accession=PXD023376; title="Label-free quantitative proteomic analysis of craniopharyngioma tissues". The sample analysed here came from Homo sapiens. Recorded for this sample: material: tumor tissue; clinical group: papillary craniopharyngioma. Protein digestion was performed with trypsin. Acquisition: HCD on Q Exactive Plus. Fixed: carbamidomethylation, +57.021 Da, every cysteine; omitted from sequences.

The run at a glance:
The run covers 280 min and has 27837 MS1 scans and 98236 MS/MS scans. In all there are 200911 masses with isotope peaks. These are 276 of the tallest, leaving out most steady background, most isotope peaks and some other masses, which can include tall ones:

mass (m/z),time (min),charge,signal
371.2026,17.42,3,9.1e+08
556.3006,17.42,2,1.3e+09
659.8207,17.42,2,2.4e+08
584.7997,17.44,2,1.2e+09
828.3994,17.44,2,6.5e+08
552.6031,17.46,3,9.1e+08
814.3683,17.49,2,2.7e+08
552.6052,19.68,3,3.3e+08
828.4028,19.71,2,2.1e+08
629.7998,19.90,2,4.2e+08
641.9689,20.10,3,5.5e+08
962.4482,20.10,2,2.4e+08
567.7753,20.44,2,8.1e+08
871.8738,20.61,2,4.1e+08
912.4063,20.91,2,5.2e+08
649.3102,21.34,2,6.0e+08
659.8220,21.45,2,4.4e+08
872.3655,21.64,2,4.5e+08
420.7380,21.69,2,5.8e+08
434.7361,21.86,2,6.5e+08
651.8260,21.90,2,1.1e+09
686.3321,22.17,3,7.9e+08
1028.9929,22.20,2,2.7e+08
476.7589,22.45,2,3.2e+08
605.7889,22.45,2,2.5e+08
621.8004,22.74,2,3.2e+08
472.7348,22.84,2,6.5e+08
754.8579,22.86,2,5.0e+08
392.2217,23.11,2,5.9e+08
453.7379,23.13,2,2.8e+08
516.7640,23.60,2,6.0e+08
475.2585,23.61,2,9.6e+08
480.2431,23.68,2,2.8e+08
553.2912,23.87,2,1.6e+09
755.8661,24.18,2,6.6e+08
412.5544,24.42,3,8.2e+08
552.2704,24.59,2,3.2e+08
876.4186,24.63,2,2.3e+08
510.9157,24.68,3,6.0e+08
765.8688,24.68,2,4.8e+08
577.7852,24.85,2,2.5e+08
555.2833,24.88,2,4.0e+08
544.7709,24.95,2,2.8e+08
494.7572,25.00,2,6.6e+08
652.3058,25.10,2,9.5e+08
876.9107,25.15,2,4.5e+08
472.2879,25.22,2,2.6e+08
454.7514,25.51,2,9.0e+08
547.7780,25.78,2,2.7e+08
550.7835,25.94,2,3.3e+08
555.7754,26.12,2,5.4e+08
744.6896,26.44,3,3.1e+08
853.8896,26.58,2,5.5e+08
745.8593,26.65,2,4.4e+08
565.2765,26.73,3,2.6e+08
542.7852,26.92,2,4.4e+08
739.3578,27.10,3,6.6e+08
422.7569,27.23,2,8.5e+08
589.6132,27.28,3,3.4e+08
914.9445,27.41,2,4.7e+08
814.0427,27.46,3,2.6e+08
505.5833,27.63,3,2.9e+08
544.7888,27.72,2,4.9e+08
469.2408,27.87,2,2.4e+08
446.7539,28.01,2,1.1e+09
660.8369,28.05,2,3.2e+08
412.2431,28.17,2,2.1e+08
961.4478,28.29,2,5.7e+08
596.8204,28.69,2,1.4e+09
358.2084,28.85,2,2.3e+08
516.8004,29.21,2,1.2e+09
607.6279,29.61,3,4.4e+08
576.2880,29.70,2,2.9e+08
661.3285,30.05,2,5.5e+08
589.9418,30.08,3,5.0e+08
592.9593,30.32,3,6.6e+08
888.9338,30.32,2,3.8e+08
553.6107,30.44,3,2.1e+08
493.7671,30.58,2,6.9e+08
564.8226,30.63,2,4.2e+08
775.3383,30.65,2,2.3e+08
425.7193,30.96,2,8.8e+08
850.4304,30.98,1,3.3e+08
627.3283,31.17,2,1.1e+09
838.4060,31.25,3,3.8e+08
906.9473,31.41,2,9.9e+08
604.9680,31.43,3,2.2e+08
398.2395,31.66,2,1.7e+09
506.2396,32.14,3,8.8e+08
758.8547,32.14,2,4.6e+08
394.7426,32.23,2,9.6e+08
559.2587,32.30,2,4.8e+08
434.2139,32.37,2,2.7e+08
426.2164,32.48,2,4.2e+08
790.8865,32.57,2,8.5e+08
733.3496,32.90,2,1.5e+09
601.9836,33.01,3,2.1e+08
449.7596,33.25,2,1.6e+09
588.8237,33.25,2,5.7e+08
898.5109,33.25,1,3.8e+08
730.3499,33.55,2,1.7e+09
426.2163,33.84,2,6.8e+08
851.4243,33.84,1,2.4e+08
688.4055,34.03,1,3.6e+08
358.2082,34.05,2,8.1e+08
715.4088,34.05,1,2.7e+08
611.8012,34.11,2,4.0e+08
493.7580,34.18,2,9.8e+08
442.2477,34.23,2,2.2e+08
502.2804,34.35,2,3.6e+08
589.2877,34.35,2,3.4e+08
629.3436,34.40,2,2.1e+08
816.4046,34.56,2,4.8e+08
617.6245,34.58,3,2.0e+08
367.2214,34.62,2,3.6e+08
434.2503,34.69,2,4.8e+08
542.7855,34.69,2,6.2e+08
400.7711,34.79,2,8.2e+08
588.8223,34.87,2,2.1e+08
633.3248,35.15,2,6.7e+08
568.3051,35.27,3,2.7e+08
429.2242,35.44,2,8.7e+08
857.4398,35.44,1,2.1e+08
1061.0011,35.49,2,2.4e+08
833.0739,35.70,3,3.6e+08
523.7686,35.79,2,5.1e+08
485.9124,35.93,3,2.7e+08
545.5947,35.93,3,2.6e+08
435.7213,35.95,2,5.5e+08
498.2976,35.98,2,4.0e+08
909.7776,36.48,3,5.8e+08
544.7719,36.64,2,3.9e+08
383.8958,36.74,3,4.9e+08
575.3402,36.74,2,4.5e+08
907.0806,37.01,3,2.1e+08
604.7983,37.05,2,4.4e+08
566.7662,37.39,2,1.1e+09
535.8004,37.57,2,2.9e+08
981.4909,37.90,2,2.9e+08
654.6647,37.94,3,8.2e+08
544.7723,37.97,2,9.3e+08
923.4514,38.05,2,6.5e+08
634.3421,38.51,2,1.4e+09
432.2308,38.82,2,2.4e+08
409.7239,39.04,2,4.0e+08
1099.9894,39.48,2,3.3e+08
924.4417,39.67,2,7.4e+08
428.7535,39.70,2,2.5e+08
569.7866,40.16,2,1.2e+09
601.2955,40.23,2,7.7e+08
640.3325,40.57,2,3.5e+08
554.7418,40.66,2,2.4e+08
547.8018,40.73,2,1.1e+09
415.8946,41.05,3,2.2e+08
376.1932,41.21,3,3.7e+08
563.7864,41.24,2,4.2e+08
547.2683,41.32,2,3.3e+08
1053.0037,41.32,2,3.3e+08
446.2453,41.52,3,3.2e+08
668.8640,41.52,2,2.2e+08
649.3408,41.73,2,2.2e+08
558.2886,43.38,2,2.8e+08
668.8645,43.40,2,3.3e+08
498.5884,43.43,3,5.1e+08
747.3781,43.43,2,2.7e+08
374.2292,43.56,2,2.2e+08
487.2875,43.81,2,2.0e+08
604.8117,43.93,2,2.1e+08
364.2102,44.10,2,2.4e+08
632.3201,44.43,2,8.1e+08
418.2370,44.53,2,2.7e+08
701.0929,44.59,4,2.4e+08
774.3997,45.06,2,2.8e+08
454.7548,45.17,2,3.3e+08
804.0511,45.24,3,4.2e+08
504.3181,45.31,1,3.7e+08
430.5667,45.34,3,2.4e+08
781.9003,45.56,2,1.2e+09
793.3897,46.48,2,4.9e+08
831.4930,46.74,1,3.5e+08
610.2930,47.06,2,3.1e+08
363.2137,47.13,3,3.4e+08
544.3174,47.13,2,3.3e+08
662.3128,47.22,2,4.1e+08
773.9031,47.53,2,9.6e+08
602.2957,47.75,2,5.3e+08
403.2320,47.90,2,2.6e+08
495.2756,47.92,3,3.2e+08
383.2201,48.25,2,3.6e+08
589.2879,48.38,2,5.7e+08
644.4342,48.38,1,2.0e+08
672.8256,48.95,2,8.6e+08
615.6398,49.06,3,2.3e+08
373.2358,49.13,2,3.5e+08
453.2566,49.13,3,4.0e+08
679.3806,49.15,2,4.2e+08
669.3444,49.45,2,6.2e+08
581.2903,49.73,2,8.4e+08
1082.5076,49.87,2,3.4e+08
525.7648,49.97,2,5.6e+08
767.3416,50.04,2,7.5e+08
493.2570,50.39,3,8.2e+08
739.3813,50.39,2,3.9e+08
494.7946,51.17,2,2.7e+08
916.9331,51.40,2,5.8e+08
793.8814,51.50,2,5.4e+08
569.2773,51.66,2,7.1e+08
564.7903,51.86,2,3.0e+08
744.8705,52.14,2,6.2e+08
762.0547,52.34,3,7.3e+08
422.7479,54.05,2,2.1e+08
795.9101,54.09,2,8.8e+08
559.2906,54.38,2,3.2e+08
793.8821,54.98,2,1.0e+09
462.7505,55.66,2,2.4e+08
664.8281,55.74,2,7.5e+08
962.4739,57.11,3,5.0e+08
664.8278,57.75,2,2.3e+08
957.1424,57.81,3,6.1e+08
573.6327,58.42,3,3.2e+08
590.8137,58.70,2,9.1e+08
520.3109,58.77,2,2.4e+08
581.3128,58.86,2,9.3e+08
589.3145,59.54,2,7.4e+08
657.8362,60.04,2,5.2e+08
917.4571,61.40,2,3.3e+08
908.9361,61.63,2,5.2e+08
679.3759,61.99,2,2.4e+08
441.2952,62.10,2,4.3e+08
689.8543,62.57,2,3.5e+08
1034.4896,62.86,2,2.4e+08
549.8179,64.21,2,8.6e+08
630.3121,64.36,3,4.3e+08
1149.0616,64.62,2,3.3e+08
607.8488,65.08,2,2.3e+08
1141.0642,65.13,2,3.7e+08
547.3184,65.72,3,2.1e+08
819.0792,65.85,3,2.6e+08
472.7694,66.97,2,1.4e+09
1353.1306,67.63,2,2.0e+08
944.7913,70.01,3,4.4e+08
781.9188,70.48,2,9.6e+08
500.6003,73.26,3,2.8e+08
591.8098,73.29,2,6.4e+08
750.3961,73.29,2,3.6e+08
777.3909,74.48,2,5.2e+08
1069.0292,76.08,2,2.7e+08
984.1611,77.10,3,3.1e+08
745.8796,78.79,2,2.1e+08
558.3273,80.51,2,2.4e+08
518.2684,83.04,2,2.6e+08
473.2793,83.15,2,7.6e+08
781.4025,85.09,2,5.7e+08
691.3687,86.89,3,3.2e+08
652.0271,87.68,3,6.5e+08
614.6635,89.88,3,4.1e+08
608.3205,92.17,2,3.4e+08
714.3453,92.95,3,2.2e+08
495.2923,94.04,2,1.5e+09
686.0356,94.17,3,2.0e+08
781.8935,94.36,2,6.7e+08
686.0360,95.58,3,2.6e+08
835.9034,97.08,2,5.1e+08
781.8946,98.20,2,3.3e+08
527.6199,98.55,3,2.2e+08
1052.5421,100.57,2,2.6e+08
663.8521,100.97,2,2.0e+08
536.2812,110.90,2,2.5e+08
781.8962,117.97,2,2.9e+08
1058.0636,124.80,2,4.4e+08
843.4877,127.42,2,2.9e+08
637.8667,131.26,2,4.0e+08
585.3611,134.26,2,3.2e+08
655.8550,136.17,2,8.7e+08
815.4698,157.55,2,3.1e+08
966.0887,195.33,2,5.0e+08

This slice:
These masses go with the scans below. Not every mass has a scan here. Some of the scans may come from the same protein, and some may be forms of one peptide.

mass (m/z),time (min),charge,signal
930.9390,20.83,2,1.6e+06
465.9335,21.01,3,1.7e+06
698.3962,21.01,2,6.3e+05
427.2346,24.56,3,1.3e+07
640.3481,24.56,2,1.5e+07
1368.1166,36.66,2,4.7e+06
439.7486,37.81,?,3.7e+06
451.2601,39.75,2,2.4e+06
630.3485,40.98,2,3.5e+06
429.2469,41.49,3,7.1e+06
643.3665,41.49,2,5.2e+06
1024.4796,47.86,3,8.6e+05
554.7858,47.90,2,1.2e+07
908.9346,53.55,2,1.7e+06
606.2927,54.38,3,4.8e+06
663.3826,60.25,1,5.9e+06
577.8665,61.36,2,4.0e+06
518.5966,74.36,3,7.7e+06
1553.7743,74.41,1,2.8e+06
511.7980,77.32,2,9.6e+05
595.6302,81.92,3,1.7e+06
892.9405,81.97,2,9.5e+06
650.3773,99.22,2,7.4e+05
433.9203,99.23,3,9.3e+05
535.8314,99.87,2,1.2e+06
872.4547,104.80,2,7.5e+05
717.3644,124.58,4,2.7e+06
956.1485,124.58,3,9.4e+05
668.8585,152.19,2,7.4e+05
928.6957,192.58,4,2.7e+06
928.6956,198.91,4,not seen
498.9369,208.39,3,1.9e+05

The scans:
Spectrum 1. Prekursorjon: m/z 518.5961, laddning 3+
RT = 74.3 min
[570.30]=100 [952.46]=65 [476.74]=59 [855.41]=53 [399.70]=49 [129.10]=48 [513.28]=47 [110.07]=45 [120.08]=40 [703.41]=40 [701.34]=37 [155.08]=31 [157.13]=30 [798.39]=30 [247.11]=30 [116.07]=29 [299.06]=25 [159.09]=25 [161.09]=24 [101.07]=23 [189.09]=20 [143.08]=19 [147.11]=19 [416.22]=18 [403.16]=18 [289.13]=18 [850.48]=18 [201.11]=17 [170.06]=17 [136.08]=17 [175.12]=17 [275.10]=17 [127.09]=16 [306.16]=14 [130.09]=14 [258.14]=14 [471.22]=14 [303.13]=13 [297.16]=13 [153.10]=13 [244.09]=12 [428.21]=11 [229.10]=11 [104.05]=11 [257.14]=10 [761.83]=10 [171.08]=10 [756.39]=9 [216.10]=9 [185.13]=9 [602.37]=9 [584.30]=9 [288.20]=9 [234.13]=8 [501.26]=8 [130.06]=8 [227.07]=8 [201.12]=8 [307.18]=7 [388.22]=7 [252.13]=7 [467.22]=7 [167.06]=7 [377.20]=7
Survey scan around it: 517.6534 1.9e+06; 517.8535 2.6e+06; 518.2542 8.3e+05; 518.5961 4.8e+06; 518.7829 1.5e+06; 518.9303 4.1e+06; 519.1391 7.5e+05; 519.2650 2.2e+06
Match: STGGISVPGPMGPSGPR (prob. 99%)
Annotation:
* 175.12 = y1
* 513.28 = y5
* 257.14 = y5^2
* 570.30 = y6
* 701.34 = y7
* 798.39 = y8
* 399.70 = y8^2
* 855.41 = y9
* 428.21 = y9^2
* 952.46 = y10
* 476.74 = y10^2
* 189.09 = b2
* 303.13 = b4
* 756.39 = b9
* 171.08 = b2-H2O
* 584.30 = b7-H2O
* 161.09 = a2
* 127.09 = int(PG-CO)
* 155.08 = int(PG)
* 201.11 = int(PM-CO)
* 201.12 = int(IS)
* 216.10 = int(TGG)
* 229.10 = int(PM)
* 252.13 = int(PGP)
* 258.14 = int(GIS)
* 104.05 = imm. M

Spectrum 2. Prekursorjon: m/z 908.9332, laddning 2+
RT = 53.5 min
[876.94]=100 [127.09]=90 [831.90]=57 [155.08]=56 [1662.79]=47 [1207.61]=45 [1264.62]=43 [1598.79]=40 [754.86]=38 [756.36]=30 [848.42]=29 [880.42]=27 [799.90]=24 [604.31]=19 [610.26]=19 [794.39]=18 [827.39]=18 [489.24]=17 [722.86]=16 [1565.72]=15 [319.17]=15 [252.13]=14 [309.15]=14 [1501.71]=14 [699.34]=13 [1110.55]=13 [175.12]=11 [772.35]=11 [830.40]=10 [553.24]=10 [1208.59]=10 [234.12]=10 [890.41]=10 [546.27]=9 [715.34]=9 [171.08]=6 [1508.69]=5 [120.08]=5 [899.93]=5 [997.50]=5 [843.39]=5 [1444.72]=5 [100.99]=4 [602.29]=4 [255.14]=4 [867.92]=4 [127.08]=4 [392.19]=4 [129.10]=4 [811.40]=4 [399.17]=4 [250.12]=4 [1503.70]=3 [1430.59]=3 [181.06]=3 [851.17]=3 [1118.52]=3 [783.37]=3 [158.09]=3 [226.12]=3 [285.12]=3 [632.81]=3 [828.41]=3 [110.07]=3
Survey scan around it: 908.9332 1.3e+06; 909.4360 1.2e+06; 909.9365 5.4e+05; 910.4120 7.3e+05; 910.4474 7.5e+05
Match: GPPGPM(ox)GPP(ox)GLAGPPGESGR (prob. 65%); GPPGP(ox)MGPP(ox)GLAGPPGESGR (prob. 25%)
The site of the modification is ambiguous.
Annotation, assuming the first:
* 175.12 = y1
* 319.17 = y3
* 602.29 = y6
* 699.34 = y7
* 756.36 = y8
* 827.39 = y9
* 997.50 = y11
* 1110.55 = y12
* 1207.61 = y13
* 604.31 = y13^2
* 1264.62 = y14
* 632.81 = y14^2
* 754.86 = y16^2
* 1565.72 = y17
* 783.37 = y17^2
* 1662.79 = y18
* 831.90 = y18^2
* 880.42 = y19^2
* 155.08 = b2
* 252.13 = b3
* 309.15 = b4
* 553.24 = b6
* 610.26 = b7
* 1118.52 = b13
* 158.09 = y1-NH3
* 1444.72 = y16-CH4SO
* 722.86 = y16-CH4SO^2
* 1598.79 = y18-CH4SO
* 799.90 = y18-CH4SO^2
* 848.42 = y19-CH4SO^2
* 234.12 = b3-H2O
* 489.24 = b6-CH4SO
* 546.27 = b7-CH4SO
* 127.09 = a2
* 876.94 = precursor-CH4SO^2
* 899.93 = precursor-H2O^2
* 171.08 = int(P(ox)G)
* 226.12 = int(AGP)
* 399.17 = int(PGPM(ox))

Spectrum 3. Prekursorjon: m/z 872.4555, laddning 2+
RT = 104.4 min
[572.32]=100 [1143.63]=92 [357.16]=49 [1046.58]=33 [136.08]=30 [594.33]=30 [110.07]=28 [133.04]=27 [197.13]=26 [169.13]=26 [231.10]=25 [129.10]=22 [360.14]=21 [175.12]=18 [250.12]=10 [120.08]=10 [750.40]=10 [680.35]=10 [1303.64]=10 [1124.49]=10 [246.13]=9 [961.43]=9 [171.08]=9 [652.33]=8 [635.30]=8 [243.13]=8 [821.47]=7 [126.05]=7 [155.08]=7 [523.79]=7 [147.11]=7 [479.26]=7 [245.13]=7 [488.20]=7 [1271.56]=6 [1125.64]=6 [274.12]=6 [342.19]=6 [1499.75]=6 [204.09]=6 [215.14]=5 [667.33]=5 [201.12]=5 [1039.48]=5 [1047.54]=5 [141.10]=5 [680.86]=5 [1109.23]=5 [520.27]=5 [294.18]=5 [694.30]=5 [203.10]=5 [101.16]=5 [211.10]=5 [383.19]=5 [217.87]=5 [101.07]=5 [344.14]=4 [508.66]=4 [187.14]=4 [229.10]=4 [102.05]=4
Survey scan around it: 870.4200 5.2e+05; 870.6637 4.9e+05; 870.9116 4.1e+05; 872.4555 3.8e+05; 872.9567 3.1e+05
Match: MLPVCPPGAGGLPPPQR (prob. 99%)
Annotation:
* 175.12 = y1
* 594.33 = y5
* 821.47 = y8
* 1046.58 = y11
* 523.79 = y11^2
* 1143.63 = y12
* 572.32 = y12^2
* 1303.64 = y13
* 652.33 = y13^2
* 750.40 = y15^2
* 245.13 = b2
* 342.19 = b3
* 357.16 = int(PVC)
* 101.07 = imm. Q
* 133.04 = imm. C(cam)

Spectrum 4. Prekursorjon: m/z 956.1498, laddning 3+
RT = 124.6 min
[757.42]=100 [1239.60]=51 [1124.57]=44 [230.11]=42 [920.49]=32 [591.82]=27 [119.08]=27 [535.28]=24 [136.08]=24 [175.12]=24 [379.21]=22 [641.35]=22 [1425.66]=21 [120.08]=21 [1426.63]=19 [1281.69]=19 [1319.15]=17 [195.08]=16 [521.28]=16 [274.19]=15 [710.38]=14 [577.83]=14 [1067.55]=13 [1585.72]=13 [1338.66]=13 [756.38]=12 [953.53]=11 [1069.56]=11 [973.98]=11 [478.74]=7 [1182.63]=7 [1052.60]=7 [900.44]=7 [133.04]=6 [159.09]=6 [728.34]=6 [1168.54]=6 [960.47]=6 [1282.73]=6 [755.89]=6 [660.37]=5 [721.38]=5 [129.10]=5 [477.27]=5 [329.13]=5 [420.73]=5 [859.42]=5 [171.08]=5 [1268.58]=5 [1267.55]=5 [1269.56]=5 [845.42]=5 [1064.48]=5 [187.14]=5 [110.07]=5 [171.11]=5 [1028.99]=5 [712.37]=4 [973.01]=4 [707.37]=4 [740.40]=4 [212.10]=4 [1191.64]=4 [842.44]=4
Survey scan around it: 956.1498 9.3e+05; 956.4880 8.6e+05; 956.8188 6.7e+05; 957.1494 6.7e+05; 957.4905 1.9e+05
Match: TQPLQHHNLLVCSVN(deam)GFYPGSIEVR (prob. 99%)
Annotation:
* 175.12 = y1
* 274.19 = y2
* 660.37 = y6
* 757.42 = y7
* 379.21 = y7^2
* 920.49 = y8
* 1067.55 = y9
* 1124.57 = y10
* 1239.60 = y11
* 1338.66 = y12
* 1585.72 = y14
* 1319.15 = y23^2
* 230.11 = b2
* 842.44 = b7
* 478.74 = b8^2
* 1069.56 = b9
* 535.28 = b9^2
* 1182.63 = b10
* 591.82 = b10^2
* 1281.69 = b11
* 641.35 = b11^2
* 721.38 = b12^2
* 900.44 = b16^2
* 973.98 = b17^2
* 740.40 = y7-NH3
* 212.10 = b2-H2O
* 712.37 = b12-H2O^2
* 755.89 = b13-H2O^2
* 756.38 = b13-NH3^2
* 110.07 = imm. H
* 120.08 = imm. F
* 133.04 = imm. C(cam)
* 136.08 = imm. Y

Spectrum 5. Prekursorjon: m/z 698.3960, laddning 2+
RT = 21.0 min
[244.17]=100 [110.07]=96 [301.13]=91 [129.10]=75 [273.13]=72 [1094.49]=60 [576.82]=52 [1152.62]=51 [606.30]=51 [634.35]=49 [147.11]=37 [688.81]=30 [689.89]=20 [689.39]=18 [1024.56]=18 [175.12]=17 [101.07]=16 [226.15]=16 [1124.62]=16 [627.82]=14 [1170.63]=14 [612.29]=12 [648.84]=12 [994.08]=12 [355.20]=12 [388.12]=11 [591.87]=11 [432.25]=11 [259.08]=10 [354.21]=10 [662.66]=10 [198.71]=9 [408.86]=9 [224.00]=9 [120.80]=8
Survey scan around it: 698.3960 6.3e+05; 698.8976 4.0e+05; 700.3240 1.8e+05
Match: KPFNRPQGVQPK (prob. 90%)
Annotation:
* 147.11 = y1
* 244.17 = y2
* 1170.63 = y10
* 634.35 = y11^2
* 226.15 = b2
* 1024.56 = b9
* 1152.62 = b10
* 576.82 = b10^2
* 129.10 = y1-H2O
* 354.21 = y3-H2O
* 355.20 = y3-NH3
* 689.39 = precursor-H2O^2
* 689.89 = precursor-NH3^2
* 101.07 = imm. Q

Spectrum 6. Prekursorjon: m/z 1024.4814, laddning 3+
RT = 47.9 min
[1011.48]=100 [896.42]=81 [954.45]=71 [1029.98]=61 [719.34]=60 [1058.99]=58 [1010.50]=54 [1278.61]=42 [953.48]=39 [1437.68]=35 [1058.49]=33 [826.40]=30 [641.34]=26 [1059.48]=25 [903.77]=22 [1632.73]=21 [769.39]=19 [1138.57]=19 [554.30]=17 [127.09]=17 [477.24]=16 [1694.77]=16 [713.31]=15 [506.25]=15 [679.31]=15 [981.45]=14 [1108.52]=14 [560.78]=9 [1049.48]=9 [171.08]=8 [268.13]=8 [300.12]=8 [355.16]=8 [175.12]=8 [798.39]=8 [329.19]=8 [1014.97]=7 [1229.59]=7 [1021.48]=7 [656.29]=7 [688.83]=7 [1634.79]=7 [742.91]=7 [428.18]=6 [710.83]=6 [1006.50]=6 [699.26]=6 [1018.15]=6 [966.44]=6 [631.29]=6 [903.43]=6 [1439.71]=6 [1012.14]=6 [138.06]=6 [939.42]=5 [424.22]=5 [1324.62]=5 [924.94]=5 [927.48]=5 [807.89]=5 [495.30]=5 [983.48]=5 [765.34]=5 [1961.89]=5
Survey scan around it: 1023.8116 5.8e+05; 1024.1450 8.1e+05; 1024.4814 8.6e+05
Match: unknown

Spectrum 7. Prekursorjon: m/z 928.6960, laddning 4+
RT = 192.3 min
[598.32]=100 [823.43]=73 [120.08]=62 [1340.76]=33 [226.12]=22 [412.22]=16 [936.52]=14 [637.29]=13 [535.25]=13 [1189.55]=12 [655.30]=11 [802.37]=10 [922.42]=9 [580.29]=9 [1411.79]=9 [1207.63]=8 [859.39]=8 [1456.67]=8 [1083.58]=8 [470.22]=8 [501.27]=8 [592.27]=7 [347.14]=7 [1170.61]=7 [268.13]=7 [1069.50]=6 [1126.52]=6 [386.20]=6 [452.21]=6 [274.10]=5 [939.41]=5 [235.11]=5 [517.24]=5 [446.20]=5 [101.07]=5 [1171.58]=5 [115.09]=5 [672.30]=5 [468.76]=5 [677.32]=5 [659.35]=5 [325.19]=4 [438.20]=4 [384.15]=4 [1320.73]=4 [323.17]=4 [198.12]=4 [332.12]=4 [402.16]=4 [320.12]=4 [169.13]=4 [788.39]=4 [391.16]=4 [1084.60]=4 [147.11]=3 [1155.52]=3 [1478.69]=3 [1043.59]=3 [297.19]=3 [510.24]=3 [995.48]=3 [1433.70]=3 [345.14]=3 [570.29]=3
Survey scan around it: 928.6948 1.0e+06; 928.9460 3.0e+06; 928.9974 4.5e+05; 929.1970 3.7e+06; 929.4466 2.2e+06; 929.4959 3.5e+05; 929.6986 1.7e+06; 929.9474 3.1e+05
Match: TGDAGPVGPP(ox)GPP(ox)GPP(ox)GPP(ox)GPPSAGFDFSFLPQPPQEK (prob. 25%)
Annotation:
* 147.11 = y1
* 501.27 = y4
* 598.32 = y5
* 823.43 = y7
* 412.22 = y7^2
* 936.52 = y8
* 468.76 = y8^2
* 1083.58 = y9
* 1170.61 = y10
* 659.35 = y11^2
* 274.10 = b3
* 345.14 = b4
* 402.16 = b5
* 655.30 = b8
* 922.42 = b11
* 1189.55 = b14
* 1456.67 = b17
* 386.20 = y3-H2O
* 384.15 = b5-H2O
* 637.29 = b8-H2O
* 198.12 = int(PQ-CO)
* 226.12 = int(PQ)
* 235.11 = int(FS)
* 268.13 = int(GPP(ox))
* 320.12 = int(GFD)
* 323.17 = int(PQP)
* 325.19 = int(AGPV)
* 391.16 = int(AGFD)
* 438.20 = int(P(ox)GPP(ox)G)
* 452.21 = int(PPQE)
* 535.25 = int(PP(ox)GPP(ox)G)
* 677.32 = int(PQPPQE)
* 101.07 = imm. Q
* 120.08 = imm. F

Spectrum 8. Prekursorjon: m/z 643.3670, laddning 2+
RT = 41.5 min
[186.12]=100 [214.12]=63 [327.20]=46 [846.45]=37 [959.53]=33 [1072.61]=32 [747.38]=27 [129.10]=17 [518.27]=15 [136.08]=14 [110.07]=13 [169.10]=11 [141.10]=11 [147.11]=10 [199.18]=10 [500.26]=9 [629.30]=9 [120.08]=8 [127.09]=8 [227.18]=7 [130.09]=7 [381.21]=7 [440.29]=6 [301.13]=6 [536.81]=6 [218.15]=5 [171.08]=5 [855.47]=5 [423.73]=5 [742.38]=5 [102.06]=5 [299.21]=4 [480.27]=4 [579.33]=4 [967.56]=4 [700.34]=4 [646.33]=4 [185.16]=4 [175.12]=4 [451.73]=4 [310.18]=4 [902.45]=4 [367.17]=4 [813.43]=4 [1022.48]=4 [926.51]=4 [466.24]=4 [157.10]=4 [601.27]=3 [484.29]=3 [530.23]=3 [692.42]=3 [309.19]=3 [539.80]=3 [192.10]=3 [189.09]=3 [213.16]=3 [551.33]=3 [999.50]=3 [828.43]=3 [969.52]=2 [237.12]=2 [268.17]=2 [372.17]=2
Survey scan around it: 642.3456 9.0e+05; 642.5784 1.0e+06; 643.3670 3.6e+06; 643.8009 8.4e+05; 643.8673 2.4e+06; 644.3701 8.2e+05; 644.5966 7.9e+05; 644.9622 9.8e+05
Match: NVLLVTQHYAK (prob. 99%)
Annotation:
* 147.11 = y1
* 218.15 = y2
* 381.21 = y3
* 518.27 = y4
* 646.33 = y5
* 747.38 = y6
* 846.45 = y7
* 423.73 = y7^2
* 959.53 = y8
* 480.27 = y8^2
* 1072.61 = y9
* 536.81 = y9^2
* 214.12 = b2
* 327.20 = b3
* 440.29 = b4
* 129.10 = y1-H2O
* 130.09 = y1-NH3
* 629.30 = y5-NH3
* 828.43 = y7-H2O
* 309.19 = b3-H2O
* 310.18 = b3-NH3
* 186.12 = a2
* 299.21 = a3
* 185.16 = int(VL-CO)
* 199.18 = int(LL-CO)
* 213.16 = int(VL)
* 227.18 = int(LL)
* 301.13 = int(HY)
* 367.17 = int(TQH)
* 372.17 = int(HYA)
* 466.24 = int(VTQH)
* 530.23 = int(TQHY)
* 110.07 = imm. H
* 136.08 = imm. Y

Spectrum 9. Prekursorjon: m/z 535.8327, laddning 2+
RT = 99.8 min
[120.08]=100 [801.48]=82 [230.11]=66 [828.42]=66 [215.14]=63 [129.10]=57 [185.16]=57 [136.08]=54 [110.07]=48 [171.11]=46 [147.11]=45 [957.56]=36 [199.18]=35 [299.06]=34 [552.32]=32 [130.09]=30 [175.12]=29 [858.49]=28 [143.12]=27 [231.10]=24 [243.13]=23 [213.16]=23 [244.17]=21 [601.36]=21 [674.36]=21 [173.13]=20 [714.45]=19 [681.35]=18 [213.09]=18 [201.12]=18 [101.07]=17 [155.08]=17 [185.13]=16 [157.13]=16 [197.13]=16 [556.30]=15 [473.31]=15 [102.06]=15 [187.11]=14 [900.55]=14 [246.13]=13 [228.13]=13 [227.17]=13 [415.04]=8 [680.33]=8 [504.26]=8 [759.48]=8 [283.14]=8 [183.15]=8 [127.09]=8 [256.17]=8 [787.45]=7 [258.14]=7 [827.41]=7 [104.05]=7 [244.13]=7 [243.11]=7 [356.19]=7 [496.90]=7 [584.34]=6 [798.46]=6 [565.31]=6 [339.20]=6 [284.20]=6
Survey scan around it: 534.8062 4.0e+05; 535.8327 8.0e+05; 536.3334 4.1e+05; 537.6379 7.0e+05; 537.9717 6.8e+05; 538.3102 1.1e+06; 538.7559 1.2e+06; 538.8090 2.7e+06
Match: LGVSIQNLVK (prob. 99%)
Annotation:
* 147.11 = y1
* 473.31 = y4
* 601.36 = y5
* 714.45 = y6
* 801.48 = y7
* 900.55 = y8
* 957.56 = y9
* 171.11 = b2
* 129.10 = y1-H2O
* 130.09 = y1-NH3
* 584.34 = y5-NH3
* 339.20 = b4-H2O
* 143.12 = a2
* 244.13 = int(GVS)
* 356.19 = int(IQN)
* 101.07 = imm. Q

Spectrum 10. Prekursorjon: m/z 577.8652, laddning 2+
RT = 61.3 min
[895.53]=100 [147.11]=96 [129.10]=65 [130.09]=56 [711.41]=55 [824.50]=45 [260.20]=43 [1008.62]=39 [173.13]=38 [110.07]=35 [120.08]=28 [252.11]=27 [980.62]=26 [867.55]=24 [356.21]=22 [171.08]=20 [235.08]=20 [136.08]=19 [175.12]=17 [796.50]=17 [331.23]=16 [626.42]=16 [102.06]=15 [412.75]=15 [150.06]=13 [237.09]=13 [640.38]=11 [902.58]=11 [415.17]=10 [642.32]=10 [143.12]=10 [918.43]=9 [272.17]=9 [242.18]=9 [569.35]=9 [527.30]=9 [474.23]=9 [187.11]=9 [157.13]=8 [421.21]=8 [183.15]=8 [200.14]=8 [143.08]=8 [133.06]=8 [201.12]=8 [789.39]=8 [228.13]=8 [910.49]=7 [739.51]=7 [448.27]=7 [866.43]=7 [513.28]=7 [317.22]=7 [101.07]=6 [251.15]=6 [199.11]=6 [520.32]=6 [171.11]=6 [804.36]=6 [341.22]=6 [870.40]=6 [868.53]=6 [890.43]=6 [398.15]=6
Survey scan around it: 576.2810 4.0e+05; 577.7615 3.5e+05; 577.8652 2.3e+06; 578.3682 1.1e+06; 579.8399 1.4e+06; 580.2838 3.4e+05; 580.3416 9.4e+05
Match: RLQELALALK (prob. 99%)
Annotation:
* 147.11 = y1
* 260.20 = y2
* 331.23 = y3
* 527.30 = b4
* 640.38 = b5
* 711.41 = b6
* 356.21 = b6^2
* 824.50 = b7
* 412.75 = b7^2
* 895.53 = b8
* 448.27 = b8^2
* 1008.62 = b9
* 129.10 = y1-H2O
* 130.09 = y1-NH3
* 242.18 = y2-H2O
* 796.50 = a7
* 980.62 = a9
* 101.07 = imm. Q
* 102.06 = imm. E
Looks chimeric with: NHYIPLVGIK (2+, m/z 577.34): b2 252.11, y3 317.22, b3 415.17, y6 626.42, y7 739.51, y8 902.58

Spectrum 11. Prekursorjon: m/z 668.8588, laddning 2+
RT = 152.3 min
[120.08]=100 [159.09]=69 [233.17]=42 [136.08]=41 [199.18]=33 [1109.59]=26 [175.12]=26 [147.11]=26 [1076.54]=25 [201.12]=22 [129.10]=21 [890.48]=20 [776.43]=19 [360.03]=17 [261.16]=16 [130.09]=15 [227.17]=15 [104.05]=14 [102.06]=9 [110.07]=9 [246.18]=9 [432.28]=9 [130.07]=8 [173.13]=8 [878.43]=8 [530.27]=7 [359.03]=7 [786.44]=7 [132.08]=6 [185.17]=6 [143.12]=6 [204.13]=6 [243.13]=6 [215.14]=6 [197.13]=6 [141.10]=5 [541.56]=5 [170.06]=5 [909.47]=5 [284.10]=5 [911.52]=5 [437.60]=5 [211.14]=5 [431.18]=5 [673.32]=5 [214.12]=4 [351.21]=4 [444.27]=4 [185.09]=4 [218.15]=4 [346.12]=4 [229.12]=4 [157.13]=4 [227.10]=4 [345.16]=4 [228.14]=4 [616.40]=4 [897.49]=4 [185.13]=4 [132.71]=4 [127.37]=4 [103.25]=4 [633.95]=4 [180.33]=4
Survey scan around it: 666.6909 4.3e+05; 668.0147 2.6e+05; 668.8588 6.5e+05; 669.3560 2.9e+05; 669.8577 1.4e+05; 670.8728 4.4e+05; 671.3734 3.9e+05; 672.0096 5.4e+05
Match: FLWNCALSVVK (prob. 99%)
Annotation:
* 147.11 = y1
* 246.18 = y2
* 432.28 = y4
* 616.40 = y6
* 776.43 = y7
* 890.48 = y8
* 1076.54 = y9
* 261.16 = b2
* 129.10 = y1-H2O
* 130.09 = y1-NH3
* 530.27 = y9-NH3^2
* 233.17 = a2
* 157.13 = int(AL-CO)
* 173.13 = int(LS-CO)
* 185.13 = int(AL)
* 201.12 = int(LS)
* 345.16 = int(CAL)
* 346.12 = int(NCA)
* 120.08 = imm. F
* 159.09 = imm. W

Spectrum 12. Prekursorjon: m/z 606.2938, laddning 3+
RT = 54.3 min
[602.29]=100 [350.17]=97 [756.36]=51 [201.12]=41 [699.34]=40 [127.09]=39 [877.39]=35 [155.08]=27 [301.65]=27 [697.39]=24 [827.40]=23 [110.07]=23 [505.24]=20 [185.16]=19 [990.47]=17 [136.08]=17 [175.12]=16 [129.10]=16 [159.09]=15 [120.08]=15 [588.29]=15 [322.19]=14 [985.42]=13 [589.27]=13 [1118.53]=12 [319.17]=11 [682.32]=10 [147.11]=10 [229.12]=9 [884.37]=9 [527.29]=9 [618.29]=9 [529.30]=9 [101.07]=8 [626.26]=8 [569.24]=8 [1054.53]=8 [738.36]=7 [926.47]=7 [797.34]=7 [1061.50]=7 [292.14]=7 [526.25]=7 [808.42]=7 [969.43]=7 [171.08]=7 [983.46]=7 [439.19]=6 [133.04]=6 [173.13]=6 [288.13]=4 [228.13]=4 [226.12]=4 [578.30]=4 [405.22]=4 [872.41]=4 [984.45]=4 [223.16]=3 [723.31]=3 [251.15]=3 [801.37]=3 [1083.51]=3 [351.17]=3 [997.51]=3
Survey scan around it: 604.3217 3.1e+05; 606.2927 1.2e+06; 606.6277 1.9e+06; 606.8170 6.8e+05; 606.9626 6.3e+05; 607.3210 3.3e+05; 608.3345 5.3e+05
Match: GPP(ox)GPM(ox)GPPGLAGPPGESGR (prob. 35%); GPP(ox)GP(ox)MGPPGLAGPPGESGR (prob. 20%); GP(ox)P(ox)GPMGPPGLAGPPGESGR (prob. 15%)
The site of the modification is ambiguous.
Annotation, assuming the first:
* 175.12 = y1
* 319.17 = y3
* 505.24 = y5
* 602.29 = y6
* 301.65 = y6^2
* 699.34 = y7
* 350.17 = y7^2
* 756.36 = y8
* 827.40 = y9
* 997.51 = y11
* 155.08 = b2
* 569.24 = b6
* 626.26 = b7
* 723.31 = b8
* 877.39 = b10
* 990.47 = b11
* 1061.50 = b12
* 1118.53 = b13
* 682.32 = y7-NH3
* 926.47 = b11-CH4SO
* 1054.53 = b13-CH4SO
* 127.09 = a2
* 171.08 = int(P(ox)G)
* 226.12 = int(AGP)

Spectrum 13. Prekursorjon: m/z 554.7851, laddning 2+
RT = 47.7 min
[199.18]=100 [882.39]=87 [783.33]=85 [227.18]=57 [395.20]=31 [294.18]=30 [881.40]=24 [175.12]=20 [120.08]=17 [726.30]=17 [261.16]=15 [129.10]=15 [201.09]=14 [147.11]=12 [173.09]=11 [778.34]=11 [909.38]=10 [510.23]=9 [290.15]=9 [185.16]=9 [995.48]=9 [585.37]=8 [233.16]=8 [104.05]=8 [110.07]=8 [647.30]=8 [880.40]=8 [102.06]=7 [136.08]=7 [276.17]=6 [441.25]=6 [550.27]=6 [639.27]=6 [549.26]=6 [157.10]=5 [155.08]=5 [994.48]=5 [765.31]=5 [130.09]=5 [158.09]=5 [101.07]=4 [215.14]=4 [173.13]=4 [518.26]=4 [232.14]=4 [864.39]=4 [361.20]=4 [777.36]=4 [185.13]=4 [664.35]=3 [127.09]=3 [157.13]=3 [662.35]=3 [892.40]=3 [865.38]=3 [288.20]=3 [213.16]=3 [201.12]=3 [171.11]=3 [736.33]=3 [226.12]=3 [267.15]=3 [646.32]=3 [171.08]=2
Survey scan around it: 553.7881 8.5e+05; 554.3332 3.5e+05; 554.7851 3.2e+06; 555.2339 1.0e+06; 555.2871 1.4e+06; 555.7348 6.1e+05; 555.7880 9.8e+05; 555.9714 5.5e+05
Match: LLVGSEDYGR (prob. 99%)
Annotation:
* 175.12 = y1
* 232.14 = y2
* 395.20 = y3
* 510.23 = y4
* 639.27 = y5
* 726.30 = y6
* 783.33 = y7
* 882.39 = y8
* 995.48 = y9
* 227.18 = b2
* 158.09 = y1-NH3
* 765.31 = y7-H2O
* 864.39 = y8-H2O
* 199.18 = a2
* 129.10 = int(VG-CO)
* 157.10 = int(VG)
* 185.16 = int(LV-CO)
* 213.16 = int(LV)
* 102.06 = imm. E
* 136.08 = imm. Y

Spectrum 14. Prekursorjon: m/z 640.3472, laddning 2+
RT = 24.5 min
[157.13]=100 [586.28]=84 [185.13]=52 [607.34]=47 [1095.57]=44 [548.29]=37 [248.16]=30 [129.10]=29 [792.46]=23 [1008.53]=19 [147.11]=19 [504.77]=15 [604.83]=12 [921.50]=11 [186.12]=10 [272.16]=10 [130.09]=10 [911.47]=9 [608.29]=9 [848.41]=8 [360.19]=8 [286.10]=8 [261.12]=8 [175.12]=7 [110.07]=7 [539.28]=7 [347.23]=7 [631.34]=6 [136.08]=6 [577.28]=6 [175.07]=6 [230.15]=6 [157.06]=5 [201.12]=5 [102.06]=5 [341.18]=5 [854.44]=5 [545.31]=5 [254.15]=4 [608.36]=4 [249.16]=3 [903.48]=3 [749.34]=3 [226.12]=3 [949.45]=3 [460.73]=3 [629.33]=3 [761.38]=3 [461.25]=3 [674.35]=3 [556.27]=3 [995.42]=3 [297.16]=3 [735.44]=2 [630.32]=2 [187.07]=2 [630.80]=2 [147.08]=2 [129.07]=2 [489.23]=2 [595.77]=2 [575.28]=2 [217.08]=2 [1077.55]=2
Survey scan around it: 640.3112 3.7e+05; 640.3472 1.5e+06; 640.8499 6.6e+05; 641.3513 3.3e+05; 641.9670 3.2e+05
Match: ALSSEGKPYVTK (prob. 99%)
Annotation:
* 147.11 = y1
* 248.16 = y2
* 347.23 = y3
* 607.34 = y5
* 735.44 = y6
* 792.46 = y7
* 921.50 = y8
* 1008.53 = y9
* 504.77 = y9^2
* 1095.57 = y10
* 548.29 = y10^2
* 604.83 = y11^2
* 185.13 = b2
* 272.16 = b3
* 129.10 = y1-H2O
* 130.09 = y1-NH3
* 230.15 = y2-H2O
* 1077.55 = y10-H2O
* 539.28 = y10-H2O^2
* 254.15 = b3-H2O
* 341.18 = b4-H2O
* 157.13 = a2
* 631.34 = precursor-H2O^2
* 147.08 = int(SS-CO)
* 157.06 = int(SS-H2O)
* 175.07 = int(SS)
* 187.07 = int(EG)
* 201.12 = int(LS)
* 217.08 = int(SE)
* 261.12 = int(PY)
* 360.19 = int(PYV)
* 102.06 = imm. E
* 136.08 = imm. Y

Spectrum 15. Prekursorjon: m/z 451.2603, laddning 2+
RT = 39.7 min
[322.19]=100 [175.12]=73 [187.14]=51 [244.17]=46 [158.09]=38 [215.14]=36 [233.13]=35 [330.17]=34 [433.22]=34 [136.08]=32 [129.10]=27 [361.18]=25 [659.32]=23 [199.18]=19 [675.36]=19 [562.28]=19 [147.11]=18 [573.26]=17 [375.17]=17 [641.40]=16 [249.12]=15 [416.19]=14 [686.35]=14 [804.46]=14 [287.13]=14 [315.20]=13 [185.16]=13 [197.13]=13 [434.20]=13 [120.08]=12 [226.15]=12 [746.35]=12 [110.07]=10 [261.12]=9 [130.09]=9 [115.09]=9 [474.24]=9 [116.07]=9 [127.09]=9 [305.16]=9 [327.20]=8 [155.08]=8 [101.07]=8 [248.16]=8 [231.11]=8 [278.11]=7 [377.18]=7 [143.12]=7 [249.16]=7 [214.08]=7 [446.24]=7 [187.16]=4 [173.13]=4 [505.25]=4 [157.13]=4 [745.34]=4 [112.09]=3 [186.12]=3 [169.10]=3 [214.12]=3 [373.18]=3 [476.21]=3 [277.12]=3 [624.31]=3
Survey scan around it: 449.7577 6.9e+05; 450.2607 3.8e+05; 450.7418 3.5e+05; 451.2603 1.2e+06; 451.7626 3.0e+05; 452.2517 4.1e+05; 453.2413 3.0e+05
Match: PYNVLAPK (prob. 99%)
Annotation:
* 147.11 = y1
* 244.17 = y2
* 315.20 = y3
* 641.40 = y6
* 804.46 = y7
* 261.12 = b2
* 375.17 = b3
* 474.24 = b4
* 129.10 = y1-H2O
* 130.09 = y1-NH3
* 226.15 = y2-H2O
* 233.13 = a2
* 446.24 = a4
* 327.20 = int(NVL)
* 377.18 = int(YNV)
* 136.08 = imm. Y

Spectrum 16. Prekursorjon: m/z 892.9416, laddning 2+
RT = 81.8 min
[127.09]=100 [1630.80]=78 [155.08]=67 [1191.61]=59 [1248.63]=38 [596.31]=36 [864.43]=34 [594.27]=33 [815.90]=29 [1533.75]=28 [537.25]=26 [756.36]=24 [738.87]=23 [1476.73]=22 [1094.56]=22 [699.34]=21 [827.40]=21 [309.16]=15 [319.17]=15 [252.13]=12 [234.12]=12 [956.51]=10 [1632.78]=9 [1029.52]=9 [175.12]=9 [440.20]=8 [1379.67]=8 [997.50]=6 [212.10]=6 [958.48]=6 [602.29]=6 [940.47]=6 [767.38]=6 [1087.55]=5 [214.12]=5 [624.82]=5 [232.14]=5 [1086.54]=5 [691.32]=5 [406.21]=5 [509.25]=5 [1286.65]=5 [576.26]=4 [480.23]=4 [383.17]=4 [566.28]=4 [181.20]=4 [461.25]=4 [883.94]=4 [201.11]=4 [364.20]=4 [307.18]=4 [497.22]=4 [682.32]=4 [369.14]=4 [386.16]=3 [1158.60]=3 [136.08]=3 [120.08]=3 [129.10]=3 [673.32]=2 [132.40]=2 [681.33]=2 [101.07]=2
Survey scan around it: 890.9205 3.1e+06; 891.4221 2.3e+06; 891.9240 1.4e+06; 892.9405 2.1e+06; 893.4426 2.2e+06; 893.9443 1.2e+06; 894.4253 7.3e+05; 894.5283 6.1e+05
Match: GPPGPMGPPGLAGPPGESGR (prob. 99%)
Annotation:
* 175.12 = y1
* 232.14 = y2
* 319.17 = y3
* 602.29 = y6
* 699.34 = y7
* 756.36 = y8
* 827.40 = y9
* 997.50 = y11
* 1094.56 = y12
* 1191.61 = y13
* 596.31 = y13^2
* 1248.63 = y14
* 624.82 = y14^2
* 1379.67 = y15
* 1476.73 = y16
* 738.87 = y16^2
* 1533.75 = y17
* 767.38 = y17^2
* 1630.80 = y18
* 815.90 = y18^2
* 864.43 = y19^2
* 155.08 = b2
* 252.13 = b3
* 309.16 = b4
* 406.21 = b5
* 537.25 = b6
* 594.27 = b7
* 691.32 = b8
* 958.48 = b11
* 1029.52 = b12
* 1086.54 = b13
* 681.33 = y7-H2O
* 682.32 = y7-NH3
* 234.12 = b3-H2O
* 576.26 = b7-H2O
* 673.32 = b8-H2O
* 127.09 = a2
* 509.25 = a6
* 566.28 = a7
* 883.94 = precursor-H2O^2
* 383.17 = int(PGPM)
* 440.20 = int(PGPMG)
* 480.23 = int(PPGPM)
* 1087.55 = b13 isotope

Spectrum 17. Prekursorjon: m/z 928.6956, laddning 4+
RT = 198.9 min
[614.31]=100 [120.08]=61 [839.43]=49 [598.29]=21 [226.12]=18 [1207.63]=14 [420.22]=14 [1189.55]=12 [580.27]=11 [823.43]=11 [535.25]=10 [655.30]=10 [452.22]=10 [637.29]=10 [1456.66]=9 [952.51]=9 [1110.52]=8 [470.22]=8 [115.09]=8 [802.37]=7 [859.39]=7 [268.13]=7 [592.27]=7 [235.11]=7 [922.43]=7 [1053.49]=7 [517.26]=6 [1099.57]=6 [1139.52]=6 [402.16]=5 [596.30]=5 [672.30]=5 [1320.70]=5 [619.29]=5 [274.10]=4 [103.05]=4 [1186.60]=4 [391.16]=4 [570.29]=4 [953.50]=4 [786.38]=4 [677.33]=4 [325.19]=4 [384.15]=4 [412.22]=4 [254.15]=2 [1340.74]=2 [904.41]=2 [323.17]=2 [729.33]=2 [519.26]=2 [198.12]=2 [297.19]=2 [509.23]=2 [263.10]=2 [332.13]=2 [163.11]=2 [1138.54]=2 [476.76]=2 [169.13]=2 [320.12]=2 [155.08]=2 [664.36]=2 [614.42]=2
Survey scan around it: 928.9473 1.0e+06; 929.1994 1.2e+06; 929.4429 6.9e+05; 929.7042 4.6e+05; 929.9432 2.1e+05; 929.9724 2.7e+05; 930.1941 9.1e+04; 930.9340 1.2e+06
Match: TGDAGPVGPP(ox)GPP(ox)GPP(ox)GPPGPPSAGFDFSFLPQPP(ox)QEK (prob. 25%); TGDAGPVGPP(ox)GPP(ox)GPPGPP(ox)GPPSAGFDFSFLPQPP(ox)QEK (prob. 5%)
The site of the modification is ambiguous.
Annotation, assuming the first:
* 517.26 = y4
* 614.31 = y5
* 839.43 = y7
* 420.22 = y7^2
* 952.51 = y8
* 476.76 = y8^2
* 1099.57 = y9
* 274.10 = b3
* 402.16 = b5
* 598.29 = b7
* 655.30 = b8
* 922.43 = b11
* 1189.55 = b14
* 1456.66 = b17
* 596.30 = y5-H2O
* 384.15 = b5-H2O
* 580.27 = b7-H2O
* 637.29 = b8-H2O
* 904.41 = b11-H2O
* 570.29 = a7
* 155.08 = int(GP)
* 198.12 = int(PQ-CO)
* 226.12 = int(PQ)
* 235.11 = int(FS)
* 254.15 = int(GPV)
* 263.10 = int(FD)
* 268.13 = int(GPP(ox))
* 320.12 = int(GFD)
* 323.17 = int(PQP)
* 325.19 = int(AGPV)
* 391.16 = int(AGFD)
* 519.26 = int(PP(ox)GPPG)
* 535.25 = int(PP(ox)GPP(ox)G)
* 120.08 = imm. F

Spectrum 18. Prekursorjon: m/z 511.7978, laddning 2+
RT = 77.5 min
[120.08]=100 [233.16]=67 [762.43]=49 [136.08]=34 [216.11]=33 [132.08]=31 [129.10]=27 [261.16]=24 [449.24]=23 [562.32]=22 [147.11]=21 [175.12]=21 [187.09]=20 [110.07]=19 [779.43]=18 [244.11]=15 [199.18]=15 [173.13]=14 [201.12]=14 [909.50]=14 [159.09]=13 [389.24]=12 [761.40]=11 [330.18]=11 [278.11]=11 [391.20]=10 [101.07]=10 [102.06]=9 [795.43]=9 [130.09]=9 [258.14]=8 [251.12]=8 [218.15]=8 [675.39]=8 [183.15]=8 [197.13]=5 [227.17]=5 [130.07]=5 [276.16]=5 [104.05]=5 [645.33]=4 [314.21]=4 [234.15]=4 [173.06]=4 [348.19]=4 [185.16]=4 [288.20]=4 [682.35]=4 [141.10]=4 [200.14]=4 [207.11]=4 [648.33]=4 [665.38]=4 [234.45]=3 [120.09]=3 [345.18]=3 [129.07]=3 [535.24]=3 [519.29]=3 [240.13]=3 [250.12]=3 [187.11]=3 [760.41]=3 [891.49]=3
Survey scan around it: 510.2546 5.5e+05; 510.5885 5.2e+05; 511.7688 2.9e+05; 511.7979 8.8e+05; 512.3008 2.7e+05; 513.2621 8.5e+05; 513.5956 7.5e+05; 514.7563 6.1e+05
Match: IFSILSQSK (prob. 99%)
Annotation:
* 147.11 = y1
* 234.15 = y2
* 449.24 = y4
* 562.32 = y5
* 675.39 = y6
* 762.43 = y7
* 909.50 = y8
* 261.16 = b2
* 348.19 = b3
* 129.10 = y1-H2O
* 130.09 = y1-NH3
* 345.18 = y3-NH3
* 216.11 = y4-H2O^2
* 891.49 = y8-H2O
* 330.18 = b3-H2O
* 233.16 = a2
* 173.13 = int(SI-CO)
* 199.18 = int(IL-CO)
* 201.12 = int(SI)
* 227.17 = int(IL)
* 314.21 = int(SIL)
* 101.07 = imm. Q
* 120.08 = imm. F

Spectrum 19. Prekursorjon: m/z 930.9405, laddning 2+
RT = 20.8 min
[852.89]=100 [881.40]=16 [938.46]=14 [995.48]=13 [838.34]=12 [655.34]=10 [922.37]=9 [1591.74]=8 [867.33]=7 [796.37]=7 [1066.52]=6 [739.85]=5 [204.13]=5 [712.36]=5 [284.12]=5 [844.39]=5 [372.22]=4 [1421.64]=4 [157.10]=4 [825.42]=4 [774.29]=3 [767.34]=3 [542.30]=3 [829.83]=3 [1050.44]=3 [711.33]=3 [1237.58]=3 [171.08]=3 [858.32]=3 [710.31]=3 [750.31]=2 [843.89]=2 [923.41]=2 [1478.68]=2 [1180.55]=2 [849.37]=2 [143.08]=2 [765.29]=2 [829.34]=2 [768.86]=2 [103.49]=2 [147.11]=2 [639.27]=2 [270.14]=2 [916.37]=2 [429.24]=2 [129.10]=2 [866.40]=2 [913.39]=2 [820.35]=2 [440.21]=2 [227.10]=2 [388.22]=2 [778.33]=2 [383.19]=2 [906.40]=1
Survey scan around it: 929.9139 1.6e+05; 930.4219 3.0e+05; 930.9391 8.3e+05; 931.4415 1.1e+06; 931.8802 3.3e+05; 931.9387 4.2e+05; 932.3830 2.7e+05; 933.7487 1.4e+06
Match: VGP(ox)P(ox)GPSGNAGP(ox)P(ox)GP(ox)P(ox)GPAGK (prob. 90%)
Annotation:
* 147.11 = y1
* 204.13 = y2
* 372.22 = y4
* 429.24 = y5
* 542.30 = y6
* 655.34 = y7
* 712.36 = y8
* 825.42 = y9
* 938.46 = y10
* 995.48 = y11
* 1066.52 = y12
* 1180.55 = y13
* 1237.58 = y14
* 1421.64 = y16
* 711.33 = y16^2
* 1478.68 = y17
* 739.85 = y17^2
* 1591.74 = y18
* 796.37 = y18^2
* 852.89 = y19^2
* 881.40 = y20^2
* 157.10 = b2
* 270.14 = b3
* 383.19 = b4
* 440.21 = b5
* 866.40 = b10
* 923.41 = b11
* 843.89 = y19-H2O^2
* 844.39 = y19-NH3^2
* 778.33 = b9-NH3
* 849.37 = b10-NH3
* 906.40 = b11-NH3
* 129.10 = a2
* 143.08 = int(GP(ox)-CO)
* 171.08 = int(GP(ox))
* 227.10 = int(P(ox)P(ox))
* 284.12 = int(GP(ox)P(ox))

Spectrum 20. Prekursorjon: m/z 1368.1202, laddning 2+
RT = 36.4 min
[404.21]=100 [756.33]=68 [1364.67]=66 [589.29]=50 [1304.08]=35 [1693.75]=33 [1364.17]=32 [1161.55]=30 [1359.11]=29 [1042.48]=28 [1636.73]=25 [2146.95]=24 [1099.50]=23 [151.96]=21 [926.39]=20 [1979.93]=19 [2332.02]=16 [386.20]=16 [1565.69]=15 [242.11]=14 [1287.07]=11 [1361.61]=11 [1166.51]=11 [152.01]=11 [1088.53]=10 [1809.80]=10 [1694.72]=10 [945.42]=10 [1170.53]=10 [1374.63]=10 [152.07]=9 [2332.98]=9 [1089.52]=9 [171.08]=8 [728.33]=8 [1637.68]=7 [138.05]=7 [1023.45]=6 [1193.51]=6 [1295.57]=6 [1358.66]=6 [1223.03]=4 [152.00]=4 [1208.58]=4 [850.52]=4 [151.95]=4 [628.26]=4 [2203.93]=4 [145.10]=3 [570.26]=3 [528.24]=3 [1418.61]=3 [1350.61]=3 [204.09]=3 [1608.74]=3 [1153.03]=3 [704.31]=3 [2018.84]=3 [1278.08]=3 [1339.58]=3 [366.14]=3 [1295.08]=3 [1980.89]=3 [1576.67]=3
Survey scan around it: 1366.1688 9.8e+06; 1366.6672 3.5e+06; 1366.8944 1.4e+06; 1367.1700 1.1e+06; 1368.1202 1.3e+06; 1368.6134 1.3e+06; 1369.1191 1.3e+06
Match: no reliable match

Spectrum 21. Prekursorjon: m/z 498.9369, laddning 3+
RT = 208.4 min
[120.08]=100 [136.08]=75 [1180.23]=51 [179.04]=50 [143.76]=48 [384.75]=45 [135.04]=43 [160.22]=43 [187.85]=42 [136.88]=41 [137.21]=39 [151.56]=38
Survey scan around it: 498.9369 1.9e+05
Match: unidentified

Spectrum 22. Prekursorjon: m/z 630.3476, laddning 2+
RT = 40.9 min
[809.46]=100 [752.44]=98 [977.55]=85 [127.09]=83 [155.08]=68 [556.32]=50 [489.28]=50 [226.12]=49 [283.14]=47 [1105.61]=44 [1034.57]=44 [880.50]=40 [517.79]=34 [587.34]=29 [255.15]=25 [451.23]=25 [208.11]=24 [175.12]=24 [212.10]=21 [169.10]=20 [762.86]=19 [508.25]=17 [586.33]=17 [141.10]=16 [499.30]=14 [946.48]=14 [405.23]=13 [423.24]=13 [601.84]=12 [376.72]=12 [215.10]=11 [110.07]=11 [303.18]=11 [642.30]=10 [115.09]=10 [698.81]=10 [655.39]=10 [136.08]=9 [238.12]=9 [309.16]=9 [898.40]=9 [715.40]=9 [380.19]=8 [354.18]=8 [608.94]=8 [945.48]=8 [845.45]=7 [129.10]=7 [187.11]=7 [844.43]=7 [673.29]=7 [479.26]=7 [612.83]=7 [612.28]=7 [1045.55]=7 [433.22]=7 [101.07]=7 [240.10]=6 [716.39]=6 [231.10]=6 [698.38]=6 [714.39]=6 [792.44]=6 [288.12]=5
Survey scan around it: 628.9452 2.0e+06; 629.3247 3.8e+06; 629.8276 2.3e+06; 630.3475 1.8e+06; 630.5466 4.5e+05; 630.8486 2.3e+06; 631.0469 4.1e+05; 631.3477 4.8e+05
Match: GPAGPAGPVGPVGAR (prob. 99%)
Annotation:
* 175.12 = y1
* 303.18 = y3
* 499.30 = y5
* 556.32 = y6
* 655.39 = y7
* 752.44 = y8
* 376.72 = y8^2
* 809.46 = y9
* 405.23 = y9^2
* 880.50 = y10
* 977.55 = y11
* 489.28 = y11^2
* 1034.57 = y12
* 517.79 = y12^2
* 1105.61 = y13
* 601.84 = y14^2
* 155.08 = b2
* 226.12 = b3
* 283.14 = b4
* 380.19 = b5
* 451.23 = b6
* 508.25 = b7
* 792.44 = y9-NH3
* 208.11 = b3-H2O
* 433.22 = b6-H2O
* 127.09 = a2
* 255.15 = a4
* 423.24 = a6
* 141.10 = int(PA-CO)
* 169.10 = int(PA)
* 479.26 = int(PAGPVG)

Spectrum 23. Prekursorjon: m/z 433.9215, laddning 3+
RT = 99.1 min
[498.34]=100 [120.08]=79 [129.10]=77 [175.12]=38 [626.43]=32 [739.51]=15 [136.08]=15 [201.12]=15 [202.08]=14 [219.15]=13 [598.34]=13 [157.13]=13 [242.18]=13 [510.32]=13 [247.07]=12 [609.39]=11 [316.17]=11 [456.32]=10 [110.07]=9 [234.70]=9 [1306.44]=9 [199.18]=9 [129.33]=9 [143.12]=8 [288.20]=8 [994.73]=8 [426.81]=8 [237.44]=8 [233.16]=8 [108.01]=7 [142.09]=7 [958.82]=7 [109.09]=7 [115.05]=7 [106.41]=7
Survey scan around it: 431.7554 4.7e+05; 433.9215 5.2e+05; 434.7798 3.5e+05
Match: SNMDILKPILR (prob. 99%)
Annotation:
* 175.12 = y1
* 288.20 = y2
* 498.34 = y4
* 626.43 = y5
* 739.51 = y6
* 426.81 = y7^2
* 202.08 = b2
* 598.34 = y10-NH3^2

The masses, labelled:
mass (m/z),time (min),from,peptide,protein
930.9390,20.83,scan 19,VGP(ox)P(ox)GPSGNAGP(ox)P(ox)GP(ox)P(ox)GPAGK,COL1A1
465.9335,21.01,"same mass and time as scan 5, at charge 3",KPFNRPQGVQPK,SYK
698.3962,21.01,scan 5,KPFNRPQGVQPK,SYK
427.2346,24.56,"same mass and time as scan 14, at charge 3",ALSSEGKPYVTK,SPTAN1
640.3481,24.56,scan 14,ALSSEGKPYVTK,SPTAN1
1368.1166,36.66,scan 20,no label,-
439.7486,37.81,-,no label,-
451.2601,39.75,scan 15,PYNVLAPK,COX5B
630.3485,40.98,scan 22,GPAGPAGPVGPVGAR,COL1A1
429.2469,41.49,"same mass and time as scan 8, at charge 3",NVLLVTQHYAK,SYK
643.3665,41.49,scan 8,NVLLVTQHYAK,SYK
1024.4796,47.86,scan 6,no label,-
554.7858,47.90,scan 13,LLVGSEDYGR,SPTAN1
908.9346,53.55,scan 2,GPPGPM(ox)GPP(ox)GLAGPPGESGR (site uncertain),COL1A1
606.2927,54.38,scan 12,GPP(ox)GPM(ox)GPPGLAGPPGESGR (only a guess),"COL1A1, if the peptide is right"
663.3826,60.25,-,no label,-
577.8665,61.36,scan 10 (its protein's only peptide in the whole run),RLQELALALK,TMEM120A (rests on one peptide)
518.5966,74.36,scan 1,STGGISVPGPMGPSGPR,COL1A1
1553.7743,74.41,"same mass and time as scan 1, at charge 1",STGGISVPGPMGPSGPR,COL1A1
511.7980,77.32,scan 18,IFSILSQSK,ABCA1
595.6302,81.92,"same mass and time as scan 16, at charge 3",GPPGPMGPPGLAGPPGESGR,COL1A1
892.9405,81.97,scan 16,GPPGPMGPPGLAGPPGESGR,COL1A1
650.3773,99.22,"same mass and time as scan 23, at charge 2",SNMDILKPILR,ABCA1
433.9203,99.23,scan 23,SNMDILKPILR,ABCA1
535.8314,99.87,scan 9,LGVSIQNLVK,ABCA1
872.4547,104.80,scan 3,MLPVCPPGAGGLPPPQR,ABCA1
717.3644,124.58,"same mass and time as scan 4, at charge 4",TQPLQHHNLLVCSVN(deam)GFYPGSIEVR,HLA-DRB4
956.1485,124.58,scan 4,TQPLQHHNLLVCSVN(deam)GFYPGSIEVR,HLA-DRB4
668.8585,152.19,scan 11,FLWNCALSVVK,ABCA1
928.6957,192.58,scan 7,TGDAGPVGPP(ox)GPP(ox)GPP(ox)GPP(ox)GPPSAGFDFSFLPQPPQEK (only a guess),"COL1A1, if the peptide is right"
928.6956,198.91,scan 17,TGDAGPVGPP(ox)GPP(ox)GPP(ox)GPPGPPSAGFDFSFLPQPP(ox)QEK (only a guess),"COL1A1, if the peptide is right"
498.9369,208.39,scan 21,no label,-

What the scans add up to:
- Scans 1, 2, 16, 19 and 22: 4 peptides of Collagen alpha-1(I) chain (COL1A1, P02452). These scans cover residues 171-187, 883-903, 995-1014 and 1070-1084 of its 1464 residues. Scans 7, 12 and 17 may belong here too.
- Scans 3, 9, 11, 18 and 23: 5 peptides of Phospholipid-transporting ATPase ABCA1 (ABCA1, O95477). These scans cover residues 231-241, 897-906, 1473-1489, 2082-2092 and 2190-2198 of its 2261 residues.
- Scans 5 and 8: 2 peptides of Tyrosine-protein kinase SYK (SYK, P43405). These scans cover residues 105-116 and 499-509 of its 635 residues.
- Scans 13 and 14: 2 peptides of Spectrin alpha chain, non-erythrocytic 1 (SPTAN1, Q13813). These scans cover residues 1785-1794 and 2415-2426 of its 2472 residues.